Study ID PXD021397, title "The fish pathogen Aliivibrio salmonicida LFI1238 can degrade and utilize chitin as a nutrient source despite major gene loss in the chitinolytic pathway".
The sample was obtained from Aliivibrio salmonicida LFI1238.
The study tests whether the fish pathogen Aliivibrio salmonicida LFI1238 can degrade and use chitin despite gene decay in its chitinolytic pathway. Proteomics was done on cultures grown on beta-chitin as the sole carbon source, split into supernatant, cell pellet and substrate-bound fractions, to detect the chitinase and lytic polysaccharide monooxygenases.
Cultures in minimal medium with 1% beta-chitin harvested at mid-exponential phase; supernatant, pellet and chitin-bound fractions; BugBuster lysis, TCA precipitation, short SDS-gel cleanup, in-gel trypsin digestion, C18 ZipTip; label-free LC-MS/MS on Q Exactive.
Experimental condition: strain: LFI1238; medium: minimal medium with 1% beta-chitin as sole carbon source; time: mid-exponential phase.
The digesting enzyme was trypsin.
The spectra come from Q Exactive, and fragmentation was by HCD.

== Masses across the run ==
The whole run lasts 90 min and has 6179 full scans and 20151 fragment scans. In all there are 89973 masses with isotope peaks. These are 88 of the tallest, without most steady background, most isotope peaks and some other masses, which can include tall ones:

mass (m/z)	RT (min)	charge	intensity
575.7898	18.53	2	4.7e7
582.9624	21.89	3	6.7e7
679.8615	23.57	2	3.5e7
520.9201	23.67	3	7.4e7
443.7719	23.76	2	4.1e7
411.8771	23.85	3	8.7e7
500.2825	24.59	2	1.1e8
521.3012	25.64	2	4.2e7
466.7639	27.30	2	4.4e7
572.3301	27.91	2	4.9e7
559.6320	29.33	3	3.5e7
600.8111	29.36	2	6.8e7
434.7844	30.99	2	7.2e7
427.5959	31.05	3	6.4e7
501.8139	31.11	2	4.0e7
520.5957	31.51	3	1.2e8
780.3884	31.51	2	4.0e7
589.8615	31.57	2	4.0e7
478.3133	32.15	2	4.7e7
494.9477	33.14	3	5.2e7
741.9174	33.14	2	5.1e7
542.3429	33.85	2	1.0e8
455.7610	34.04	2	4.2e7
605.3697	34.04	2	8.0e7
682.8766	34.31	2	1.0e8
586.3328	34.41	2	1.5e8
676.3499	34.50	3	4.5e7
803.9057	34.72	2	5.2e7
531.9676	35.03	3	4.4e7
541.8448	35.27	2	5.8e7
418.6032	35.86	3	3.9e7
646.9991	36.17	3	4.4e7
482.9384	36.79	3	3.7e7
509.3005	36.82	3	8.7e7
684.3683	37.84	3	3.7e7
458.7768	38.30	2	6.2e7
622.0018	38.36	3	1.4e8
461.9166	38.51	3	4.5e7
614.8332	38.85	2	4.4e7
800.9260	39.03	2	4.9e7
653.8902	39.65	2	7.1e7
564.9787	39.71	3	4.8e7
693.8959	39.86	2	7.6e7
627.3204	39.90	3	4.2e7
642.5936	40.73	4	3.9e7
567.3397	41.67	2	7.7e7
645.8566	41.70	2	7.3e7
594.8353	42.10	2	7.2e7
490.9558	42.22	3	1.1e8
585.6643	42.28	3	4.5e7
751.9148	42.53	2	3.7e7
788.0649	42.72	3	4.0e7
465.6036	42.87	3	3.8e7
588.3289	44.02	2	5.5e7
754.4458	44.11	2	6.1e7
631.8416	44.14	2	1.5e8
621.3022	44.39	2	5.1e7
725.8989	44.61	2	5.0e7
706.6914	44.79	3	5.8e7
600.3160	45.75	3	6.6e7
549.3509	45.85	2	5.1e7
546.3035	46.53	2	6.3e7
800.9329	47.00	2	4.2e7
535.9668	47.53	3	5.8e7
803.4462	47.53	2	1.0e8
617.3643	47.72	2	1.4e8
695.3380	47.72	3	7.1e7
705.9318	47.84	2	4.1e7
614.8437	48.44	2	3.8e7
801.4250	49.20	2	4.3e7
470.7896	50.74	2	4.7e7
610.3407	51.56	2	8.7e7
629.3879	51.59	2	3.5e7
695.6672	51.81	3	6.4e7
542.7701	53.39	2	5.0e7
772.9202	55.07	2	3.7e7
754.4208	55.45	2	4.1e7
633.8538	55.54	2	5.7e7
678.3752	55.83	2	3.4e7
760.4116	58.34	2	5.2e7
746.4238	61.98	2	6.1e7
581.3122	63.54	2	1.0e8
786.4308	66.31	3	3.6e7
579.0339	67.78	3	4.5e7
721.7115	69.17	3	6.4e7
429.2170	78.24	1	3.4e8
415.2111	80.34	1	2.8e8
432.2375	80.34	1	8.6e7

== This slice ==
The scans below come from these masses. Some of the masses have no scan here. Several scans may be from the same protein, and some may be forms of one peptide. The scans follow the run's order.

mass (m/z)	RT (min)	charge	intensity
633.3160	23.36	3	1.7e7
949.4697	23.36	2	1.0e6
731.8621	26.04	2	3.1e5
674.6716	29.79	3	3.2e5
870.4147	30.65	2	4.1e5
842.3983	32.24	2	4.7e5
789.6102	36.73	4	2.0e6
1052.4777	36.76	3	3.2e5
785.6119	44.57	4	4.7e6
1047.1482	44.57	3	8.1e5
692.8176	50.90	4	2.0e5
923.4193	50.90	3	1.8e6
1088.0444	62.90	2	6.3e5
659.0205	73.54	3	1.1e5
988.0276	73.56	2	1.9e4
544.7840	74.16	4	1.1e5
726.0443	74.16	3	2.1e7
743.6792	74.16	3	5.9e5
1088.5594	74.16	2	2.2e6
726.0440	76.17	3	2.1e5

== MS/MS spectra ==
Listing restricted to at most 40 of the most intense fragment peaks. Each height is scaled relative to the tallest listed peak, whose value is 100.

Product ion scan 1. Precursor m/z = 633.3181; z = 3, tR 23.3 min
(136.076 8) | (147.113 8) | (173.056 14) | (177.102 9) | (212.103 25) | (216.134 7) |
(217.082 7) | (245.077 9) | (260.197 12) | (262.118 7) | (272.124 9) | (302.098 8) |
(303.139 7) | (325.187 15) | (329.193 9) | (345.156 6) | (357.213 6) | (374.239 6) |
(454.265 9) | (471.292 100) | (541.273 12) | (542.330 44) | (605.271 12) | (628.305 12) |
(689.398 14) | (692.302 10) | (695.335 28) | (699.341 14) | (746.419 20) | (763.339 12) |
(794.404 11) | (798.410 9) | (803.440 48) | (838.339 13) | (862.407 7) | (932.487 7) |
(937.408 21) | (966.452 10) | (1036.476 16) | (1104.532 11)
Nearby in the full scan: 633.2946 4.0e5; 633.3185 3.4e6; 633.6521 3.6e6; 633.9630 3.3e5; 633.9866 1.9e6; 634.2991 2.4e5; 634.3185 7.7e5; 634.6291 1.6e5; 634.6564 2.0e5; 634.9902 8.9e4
Fragment ions:
471.29,y4
803.44,y8
542.33,y5
695.34,b7
212.10,internal PN
746.42,y7
325.19,internal PNL
689.40,y6
173.06,internal GD
605.27,b13^2
260.20,y2
794.40,b8
1104.53,y11
966.45,b10
454.27,y4-NH3
245.08,internal DE
272.12,internal VGD
136.08,imm. Y
302.10,internal GDE
147.11,y1
932.49,y9
217.08,internal DE-CO
262.12,internal GGF
216.13,b2
374.24,y3
357.21,y3-NH3
Ranked matches:
* SKGYSTAVGDEGGFAPNLK, 0.99
Source protein: Enolase (eno, B6EKL8)
Probable second peptide in the scan: KGEM(ox)NFDVVVASPDAM(ox)R, 3+, precursor 633.30. Ions: y6 692.30, y7 763.34, b7 838.34, y8 862.41, b8 937.41, b9 1036.48

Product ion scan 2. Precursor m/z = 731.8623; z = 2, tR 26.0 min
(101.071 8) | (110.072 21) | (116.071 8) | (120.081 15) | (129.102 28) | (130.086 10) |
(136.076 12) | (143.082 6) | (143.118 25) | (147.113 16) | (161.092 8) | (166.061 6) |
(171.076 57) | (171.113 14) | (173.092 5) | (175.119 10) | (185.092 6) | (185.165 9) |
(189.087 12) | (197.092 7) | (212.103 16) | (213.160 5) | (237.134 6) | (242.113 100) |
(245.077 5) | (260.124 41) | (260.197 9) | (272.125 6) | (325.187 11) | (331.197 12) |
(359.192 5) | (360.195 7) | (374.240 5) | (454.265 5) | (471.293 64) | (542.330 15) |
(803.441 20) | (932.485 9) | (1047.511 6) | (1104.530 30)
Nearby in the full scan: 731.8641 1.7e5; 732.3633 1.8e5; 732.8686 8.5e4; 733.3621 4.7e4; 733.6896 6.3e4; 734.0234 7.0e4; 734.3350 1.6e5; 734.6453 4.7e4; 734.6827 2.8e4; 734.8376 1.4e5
Relative to scan 1, this peptide measures about 435.22 Da lighter. Recurring here: scan 1's y1, y2, y3, y4, y5, y8, y9 and y11. Moved by the same mass: that scan's b8 to 359.19 (b4 here).
Fragment ions:
242.11,b3-H2O
471.29,y4
171.08,b2-H2O
260.12,b3
1104.53,y11
129.10,y1-H2O
143.12,internal AV-CO
803.44,y8
212.10,internal PN
147.11,y1
120.08,imm. F
542.33,y5
171.11,internal AV
331.20,a4
189.09,b2
325.19,internal PNL
130.09,y1-NH3
260.20,y2
932.49,y9
161.09,a2
1047.51,y10
272.13,internal VGD
454.27,y4-NH3
359.19,b4
173.09,internal TA
245.08,internal DE
374.24,y3
Ranked matches:
* STAVGDEGGFAPNLK, 0.99
Source protein: Enolase (eno, B6EKL8)

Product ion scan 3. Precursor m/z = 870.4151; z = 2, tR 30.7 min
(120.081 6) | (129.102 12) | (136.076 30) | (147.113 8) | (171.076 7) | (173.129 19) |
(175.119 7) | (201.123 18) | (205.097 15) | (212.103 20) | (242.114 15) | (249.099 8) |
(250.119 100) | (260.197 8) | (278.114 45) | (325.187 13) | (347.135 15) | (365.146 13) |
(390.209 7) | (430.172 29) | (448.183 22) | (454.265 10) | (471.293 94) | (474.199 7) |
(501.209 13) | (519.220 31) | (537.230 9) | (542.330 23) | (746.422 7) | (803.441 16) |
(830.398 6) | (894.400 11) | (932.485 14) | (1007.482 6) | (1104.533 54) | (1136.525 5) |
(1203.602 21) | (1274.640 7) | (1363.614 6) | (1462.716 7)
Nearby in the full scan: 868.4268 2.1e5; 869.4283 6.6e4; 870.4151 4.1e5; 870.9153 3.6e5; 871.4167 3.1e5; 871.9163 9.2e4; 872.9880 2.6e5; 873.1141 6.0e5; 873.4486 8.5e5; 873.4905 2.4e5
Compared with scan 1, this peptide measures about 158.12 Da lighter. The peaks in common include scan 1's y1, y2, y4, y5, y7, y8, y9 and y11. Shifted by that mass: scan 1's b7 to 537.23 (b5 here).
Fragment ions:
250.12,a2
471.29,y4
1104.53,y11
278.11,b2
519.22,b5-H2O
136.08,imm. Y
542.33,y5
448.18,b4-H2O
1203.60,y12
212.10,internal PN
803.44,y8
205.10,internal GF
347.14,b3-H2O
932.49,y9
365.15,b3
325.19,internal PNL
129.10,y1-H2O
454.27,y4-NH3
537.23,b5
260.20,y2
147.11,y1
1274.64,y13
746.42,y7
1462.72,y15
120.08,imm. F
Ranked matches:
* (cam)-GYSTAVGDEGGFAPNLK, 0.65
Source protein: Enolase (eno, B6EKL8), if the peptide is right

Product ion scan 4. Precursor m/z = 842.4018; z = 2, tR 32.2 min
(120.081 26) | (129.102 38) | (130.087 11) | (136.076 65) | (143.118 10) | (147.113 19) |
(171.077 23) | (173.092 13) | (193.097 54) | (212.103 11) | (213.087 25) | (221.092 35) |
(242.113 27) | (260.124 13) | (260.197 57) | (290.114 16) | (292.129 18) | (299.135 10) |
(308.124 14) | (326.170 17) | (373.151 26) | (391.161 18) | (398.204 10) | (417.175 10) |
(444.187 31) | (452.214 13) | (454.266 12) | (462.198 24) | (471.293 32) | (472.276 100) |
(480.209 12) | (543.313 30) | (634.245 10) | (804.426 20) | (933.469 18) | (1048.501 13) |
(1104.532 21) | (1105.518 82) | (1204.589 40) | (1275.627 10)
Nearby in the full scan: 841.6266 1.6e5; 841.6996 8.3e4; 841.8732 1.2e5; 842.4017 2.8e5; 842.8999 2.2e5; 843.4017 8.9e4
Fragment ions:
472.28,y4
1105.52,y11
136.08,imm. Y
260.20,y2
193.10,a2
1204.59,y12
129.10,y1-H2O
221.09,b2
543.31,y5
242.11,internal STA-H2O
120.08,imm. F
213.09,internal PN(deam)
462.20,b5-H2O
804.43,y8
147.11,y1
933.47,y9
391.16,b4-H2O
326.17,internal PN(deam)L
290.11,b3-H2O
308.12,b3
173.09,internal TA
260.12,internal STA
1048.50,y10
452.21,a5
480.21,b5
454.27,y4-H2O
130.09,y1-NH3
1275.63,y13
Ranked matches:
* GYSTAVGDEGGFAPN(deam)LK, 0.99
Source protein: Enolase (eno, B6EKL8)

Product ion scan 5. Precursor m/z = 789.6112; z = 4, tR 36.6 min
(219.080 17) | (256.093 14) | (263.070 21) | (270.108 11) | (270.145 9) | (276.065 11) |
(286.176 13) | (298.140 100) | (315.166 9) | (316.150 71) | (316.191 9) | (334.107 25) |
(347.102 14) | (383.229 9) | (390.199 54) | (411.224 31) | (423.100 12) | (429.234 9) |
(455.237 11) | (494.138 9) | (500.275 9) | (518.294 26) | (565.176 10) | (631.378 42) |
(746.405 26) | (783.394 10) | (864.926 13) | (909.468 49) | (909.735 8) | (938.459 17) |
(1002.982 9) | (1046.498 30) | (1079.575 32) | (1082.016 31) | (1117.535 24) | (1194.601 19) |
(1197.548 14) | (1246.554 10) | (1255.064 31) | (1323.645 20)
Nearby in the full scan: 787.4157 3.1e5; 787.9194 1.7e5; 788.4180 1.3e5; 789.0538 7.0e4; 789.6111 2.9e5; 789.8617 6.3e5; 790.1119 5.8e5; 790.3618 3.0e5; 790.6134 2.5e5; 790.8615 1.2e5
Fragment ions:
298.14,b3-H2O
316.15,b3
390.20,y4
909.47,y8
631.38,y6
1079.58,y10
1255.06,y22^2
411.22,b4-H2O
1082.02,y19^2
1046.50,y18^2
746.41,y7
518.29,y5
334.11,internal AM(ox)D
1117.54,y20^2
263.07,internal M(ox)D
1323.65,y12
1194.60,y11
938.46,y16^2
219.08,internal AM(ox)
1197.55,y21^2
347.10,internal DC(cam)A
286.18,internal TLA
864.93,y15^2
423.10,internal M(ox)DC(cam)
455.24,y8^2
276.07,internal DC(cam)
783.39,y14^2
1246.55,y22-NH3^2
494.14,internal AM(ox)DC(cam)
500.28,b5
429.23,b4
1002.98,y17^2
315.17,y3-H2O
316.19,y6^2
909.74,y24^3
Ranked matches:
* DVTLAM(ox)DC(cam)AASEFYNKEDGIYDLKGEGK, 0.99
Source protein: Enolase (eno, B6EKL8)

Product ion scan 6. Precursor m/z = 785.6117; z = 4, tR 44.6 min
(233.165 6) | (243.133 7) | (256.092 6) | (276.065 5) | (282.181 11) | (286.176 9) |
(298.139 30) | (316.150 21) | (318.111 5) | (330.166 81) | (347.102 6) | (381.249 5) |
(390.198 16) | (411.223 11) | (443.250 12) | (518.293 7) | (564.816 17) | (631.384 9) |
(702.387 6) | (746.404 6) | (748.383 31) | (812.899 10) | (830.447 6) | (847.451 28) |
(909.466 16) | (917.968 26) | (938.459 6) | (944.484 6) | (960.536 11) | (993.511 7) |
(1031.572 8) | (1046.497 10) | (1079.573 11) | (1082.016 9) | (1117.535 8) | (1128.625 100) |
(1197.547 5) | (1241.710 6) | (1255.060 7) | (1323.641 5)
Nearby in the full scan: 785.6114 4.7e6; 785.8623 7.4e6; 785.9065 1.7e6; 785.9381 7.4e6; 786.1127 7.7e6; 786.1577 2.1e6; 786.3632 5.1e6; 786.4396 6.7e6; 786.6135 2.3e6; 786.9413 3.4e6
Compared with scan 5, the neutral mass is about 16.00 Da lighter. The peaks in common include scan 5's y10, y12, y16^2, y18^2, y19^2, y20^2, y21^2 and y22^2.
Fragment ions:
298.14,b3-H2O
316.15,b3
390.20,y4
909.47,y8
411.22,b4-H2O
1079.57,y10
1046.50,y18^2
1082.02,y19^2
286.18,internal TLA
1117.54,y20^2
1255.06,y22^2
518.29,y5
746.40,y7
347.10,internal DC(cam)A
938.46,y16^2
318.11,internal AMD
1323.64,y12
1197.55,y21^2
Ranked matches:
* DVTLAMDC(cam)AASEFYNKEDGIYDLKGEGK, 0.99
Source protein: Enolase (eno, B6EKL8)
Probable second peptide in the scan: SLELPAIVGTNDITK, 2+, precursor 785.94. Ions: b3 330.17, b4 443.25, y7 748.38, y8 847.45, y9 960.54, y10 1031.57, y11 1128.63, y12 1241.71

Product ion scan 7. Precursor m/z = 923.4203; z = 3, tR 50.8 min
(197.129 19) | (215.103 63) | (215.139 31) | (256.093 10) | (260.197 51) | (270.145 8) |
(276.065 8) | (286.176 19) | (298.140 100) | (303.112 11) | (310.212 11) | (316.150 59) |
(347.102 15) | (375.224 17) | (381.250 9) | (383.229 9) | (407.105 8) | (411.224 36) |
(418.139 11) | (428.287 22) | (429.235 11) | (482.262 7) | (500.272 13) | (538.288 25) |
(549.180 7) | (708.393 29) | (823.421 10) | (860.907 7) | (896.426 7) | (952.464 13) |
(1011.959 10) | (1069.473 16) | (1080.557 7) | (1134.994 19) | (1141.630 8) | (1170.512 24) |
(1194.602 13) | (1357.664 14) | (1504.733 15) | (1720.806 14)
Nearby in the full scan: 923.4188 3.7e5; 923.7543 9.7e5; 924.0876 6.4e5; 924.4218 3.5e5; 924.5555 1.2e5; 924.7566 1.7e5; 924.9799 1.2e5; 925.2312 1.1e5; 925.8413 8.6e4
Compared with scan 6, the neutral mass is about 371.18 Da lighter. Shared peaks include that scan's b3. Shifted by that mass, divided by the ion's charge: that scan's y7 to 375.22 (y3 here), y8 to 538.29 (y4 here), y10 to 708.39 (y6 here), y12 to 952.46 (y8 here), y18^2 to 860.91 (y14^2 here).
Fragment ions:
298.14,b3-H2O
215.10,b2
316.15,b3
260.20,y2
411.22,b4-H2O
215.14,internal TL
708.39,y6
538.29,y4
1170.51,y20^2
1134.99,y19^2
286.18,internal TLA
197.13,internal TL-H2O
375.22,y3
1069.47,y18^2
1504.73,y12
347.10,internal DC(cam)A
1720.81,y14
1357.66,y11
500.27,b5
952.46,y8
1194.60,y10
418.14,internal DC(cam)AA
429.24,b4
303.11,internal C(cam)AA
823.42,y7
1011.96,y17^2
276.07,internal DC(cam)
407.11,internal MDC(cam)
896.43,y15^2
860.91,y14^2
1080.56,y9
482.26,b5-H2O
Ranked matches:
* DVTLAMDC(cam)AASEFYNKEDGIYDLK, 0.99
Source protein: Enolase (eno, B6EKL8)

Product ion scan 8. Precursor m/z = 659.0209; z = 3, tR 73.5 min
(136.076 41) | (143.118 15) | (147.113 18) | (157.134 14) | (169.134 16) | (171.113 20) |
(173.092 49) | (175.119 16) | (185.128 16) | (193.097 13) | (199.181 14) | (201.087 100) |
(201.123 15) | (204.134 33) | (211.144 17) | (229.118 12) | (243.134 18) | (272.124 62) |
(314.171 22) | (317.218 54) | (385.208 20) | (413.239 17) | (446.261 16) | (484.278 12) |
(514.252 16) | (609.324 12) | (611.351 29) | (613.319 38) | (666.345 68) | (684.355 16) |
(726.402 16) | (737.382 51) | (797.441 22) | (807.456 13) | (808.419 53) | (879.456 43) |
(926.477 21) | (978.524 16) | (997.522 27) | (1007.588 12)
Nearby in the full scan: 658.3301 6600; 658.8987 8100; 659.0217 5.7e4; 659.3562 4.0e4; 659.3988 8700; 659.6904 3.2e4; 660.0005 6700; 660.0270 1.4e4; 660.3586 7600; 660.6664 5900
Fragment ions:
201.09,b2
666.35,y6
272.12,b3
317.22,y3
808.42,y8
737.38,y7
173.09,a2
879.46,y9
136.08,imm. Y
613.32,b6
204.13,y2
997.52,b10
314.17,internal EAL
797.44,b8
926.48,b9
385.21,b4
171.11,internal AV
243.13,internal LE
147.11,y1
413.24,internal ALEV
185.13,internal AL
514.25,b5
446.26,y4
978.52,y10
726.40,b7
201.12,internal EV-CO
143.12,internal AV-CO
157.13,internal AL-CO
609.32,y5
229.12,internal EV
Ranked matches:
* AEALEVIAEAVAAAGYELGK, 0.99
Source protein: Enolase (eno, B6EKL8)

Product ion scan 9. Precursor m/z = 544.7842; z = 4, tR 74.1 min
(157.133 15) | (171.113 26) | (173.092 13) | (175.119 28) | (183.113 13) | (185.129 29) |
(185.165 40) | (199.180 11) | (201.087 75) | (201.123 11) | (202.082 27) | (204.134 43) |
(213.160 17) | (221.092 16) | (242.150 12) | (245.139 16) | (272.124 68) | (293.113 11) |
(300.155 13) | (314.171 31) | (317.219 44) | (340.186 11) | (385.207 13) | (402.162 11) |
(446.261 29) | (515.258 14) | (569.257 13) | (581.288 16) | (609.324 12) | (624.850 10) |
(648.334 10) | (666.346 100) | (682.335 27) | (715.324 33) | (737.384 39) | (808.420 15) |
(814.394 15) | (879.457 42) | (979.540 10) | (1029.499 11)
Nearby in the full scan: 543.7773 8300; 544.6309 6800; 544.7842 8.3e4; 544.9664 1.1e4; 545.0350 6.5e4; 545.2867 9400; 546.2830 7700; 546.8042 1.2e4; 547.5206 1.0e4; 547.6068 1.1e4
Against scan 8, this peptide measures about 201.07 Da heavier. The peaks in common include that scan's y2, y3, y4, y5, y6, y7, y8 and y9. Shifted by that mass: scan 8's b2 to 402.16 (b4 here), b5 to 715.32 (b7 here), b6 to 814.39 (b8 here).
Fragment ions:
666.35,y6
201.09,internal AE
272.12,internal AEA
317.22,y3
204.13,y2
879.46,y9
185.17,internal VI-CO
737.38,y7
715.32,b7
314.17,internal EAL
185.13,internal AL
446.26,y4
202.08,b2
171.11,internal AV
213.16,internal VI
581.29,y12-NH3^2
221.09,internal GY
808.42,y8
157.13,internal AL-CO
814.39,b8
385.21,internal AEAL
173.09,internal AE-CO
300.16,internal EAV
569.26,b6-NH3
609.32,y5
242.15,internal AVA
402.16,b4
293.11,internal YE
648.33,y6-H2O
Ranked matches:
* SNAEALEVIAEAVAAAGYELGK, 0.99
Source protein: Enolase (eno, B6EKL8)

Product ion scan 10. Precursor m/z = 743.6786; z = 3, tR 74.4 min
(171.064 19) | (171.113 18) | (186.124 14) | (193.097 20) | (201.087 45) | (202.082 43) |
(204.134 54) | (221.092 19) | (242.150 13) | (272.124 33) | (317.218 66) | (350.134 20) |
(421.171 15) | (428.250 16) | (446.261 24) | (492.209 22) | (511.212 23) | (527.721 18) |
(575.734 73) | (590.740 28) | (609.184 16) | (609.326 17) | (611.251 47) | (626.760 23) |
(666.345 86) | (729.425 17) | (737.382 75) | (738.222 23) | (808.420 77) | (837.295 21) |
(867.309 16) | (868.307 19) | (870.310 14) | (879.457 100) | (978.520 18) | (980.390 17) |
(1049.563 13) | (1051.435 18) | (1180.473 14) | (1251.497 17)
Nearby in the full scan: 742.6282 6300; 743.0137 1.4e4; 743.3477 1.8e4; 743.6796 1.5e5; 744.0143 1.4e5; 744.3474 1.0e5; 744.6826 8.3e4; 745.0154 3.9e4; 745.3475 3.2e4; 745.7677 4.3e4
Relative to scan 9, the neutral mass is about 52.91 Da heavier. Recurring here: scan 9's y2, y3, y4, y5, y6, y7, y8 and y9. Shifted by that mass: scan 9's b8 to 867.31.
Fragment ions:
879.46,y9
666.35,y6
808.42,y8
737.38,y7
317.22,y3
204.13,y2
201.09,internal AE
202.08,b2
272.12,internal AEA
446.26,y4
193.10,internal GY-CO
350.13,internal GYE
221.09,internal GY
171.11,internal AV
978.52,y10
1051.44,b10
609.33,y5
980.39,b9
1251.50,b12
867.31,b8
428.25,y4-H2O
421.17,internal AGYE
1180.47,b11
186.12,y2-H2O
1049.56,y11
242.15,internal AVA
Ranked matches:
* SNAEALEVIAEAVAAAGYELGK, carrying an iron(III) ion in place of three protons (+52.911 Da) at an undetermined site, 0.90
Source protein: Enolase (eno, B6EKL8)

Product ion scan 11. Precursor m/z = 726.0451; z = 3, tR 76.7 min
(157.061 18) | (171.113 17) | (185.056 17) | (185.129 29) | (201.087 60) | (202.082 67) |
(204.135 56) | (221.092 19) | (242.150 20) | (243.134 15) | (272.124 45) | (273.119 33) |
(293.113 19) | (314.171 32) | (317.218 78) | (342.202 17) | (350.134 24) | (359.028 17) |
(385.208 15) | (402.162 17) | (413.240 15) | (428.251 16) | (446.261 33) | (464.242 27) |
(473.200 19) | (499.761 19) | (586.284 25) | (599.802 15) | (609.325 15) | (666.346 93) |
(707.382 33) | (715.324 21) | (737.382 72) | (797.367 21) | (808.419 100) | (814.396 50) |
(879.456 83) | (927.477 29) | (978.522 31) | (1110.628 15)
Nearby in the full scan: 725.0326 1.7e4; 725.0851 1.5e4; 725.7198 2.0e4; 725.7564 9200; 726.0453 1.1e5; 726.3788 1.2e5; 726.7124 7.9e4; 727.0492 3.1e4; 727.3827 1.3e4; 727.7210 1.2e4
The same neutral mass as scan 9, at another charge, but 3 min later. Shared peaks include scan 9's y2, y3, y4, y5, y6, y7, y8 and y9.
Fragment ions:
808.42,y8
666.35,y6
879.46,y9
317.22,y3
737.38,y7
202.08,b2
201.09,internal AE
204.14,y2
814.40,b8
272.12,internal AEA
273.12,b3
446.26,y4
314.17,internal EAL
978.52,y10
927.48,b9
185.13,internal AL
586.28,b6
350.13,internal GYE
797.37,b8-NH3
715.32,b7
242.15,internal AVA
221.09,internal GY
473.20,b5
293.11,internal YE
342.20,internal LEV
402.16,b4
185.06,b2-NH3
171.11,internal AV
428.25,y4-H2O
243.13,internal LE
385.21,internal AEAL
609.33,y5
413.24,internal ALEV
Ranked matches:
* SNAEALEVIAEAVAAAGYELGK, 0.99
Source protein: Enolase (eno, B6EKL8)

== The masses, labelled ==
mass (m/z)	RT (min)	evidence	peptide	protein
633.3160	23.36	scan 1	SKGYSTAVGDEGGFAPNLK	eno
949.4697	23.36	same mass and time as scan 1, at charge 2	SKGYSTAVGDEGGFAPNLK	eno
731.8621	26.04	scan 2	STAVGDEGGFAPNLK	eno
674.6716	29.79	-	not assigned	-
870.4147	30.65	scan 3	(cam)-GYSTAVGDEGGFAPNLK (uncertain)	eno, if the peptide is right
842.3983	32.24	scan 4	GYSTAVGDEGGFAPN(deam)LK	eno
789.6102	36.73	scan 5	DVTLAM(ox)DC(cam)AASEFYNKEDGIYDLKGEGK	eno
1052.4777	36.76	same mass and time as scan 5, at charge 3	DVTLAM(ox)DC(cam)AASEFYNKEDGIYDLKGEGK	eno
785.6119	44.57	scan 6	DVTLAMDC(cam)AASEFYNKEDGIYDLKGEGK	eno
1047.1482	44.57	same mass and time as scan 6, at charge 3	DVTLAMDC(cam)AASEFYNKEDGIYDLKGEGK	eno
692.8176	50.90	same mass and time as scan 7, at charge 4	DVTLAMDC(cam)AASEFYNKEDGIYDLK	eno
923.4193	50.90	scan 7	DVTLAMDC(cam)AASEFYNKEDGIYDLK	eno
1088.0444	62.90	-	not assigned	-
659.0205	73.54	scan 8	AEALEVIAEAVAAAGYELGK	eno
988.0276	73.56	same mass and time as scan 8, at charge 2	AEALEVIAEAVAAAGYELGK	eno
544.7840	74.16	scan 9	SNAEALEVIAEAVAAAGYELGK	eno
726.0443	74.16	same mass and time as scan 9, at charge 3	SNAEALEVIAEAVAAAGYELGK	eno
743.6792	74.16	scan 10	SNAEALEVIAEAVAAAGYELGK plus an iron(III) ion in place of three protons (+52.911 Da), site not determined	eno
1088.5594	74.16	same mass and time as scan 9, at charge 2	SNAEALEVIAEAVAAAGYELGK	eno
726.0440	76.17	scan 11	SNAEALEVIAEAVAAAGYELGK	eno

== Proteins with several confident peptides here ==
- Scans 1, 2, 4, 5, 6, 7, 8, 9, 10 and 11: 7 peptides of Enolase (eno, B6EKL8). These scans cover residues 199-267 of its 432 residues. Scan 3 may belong here too.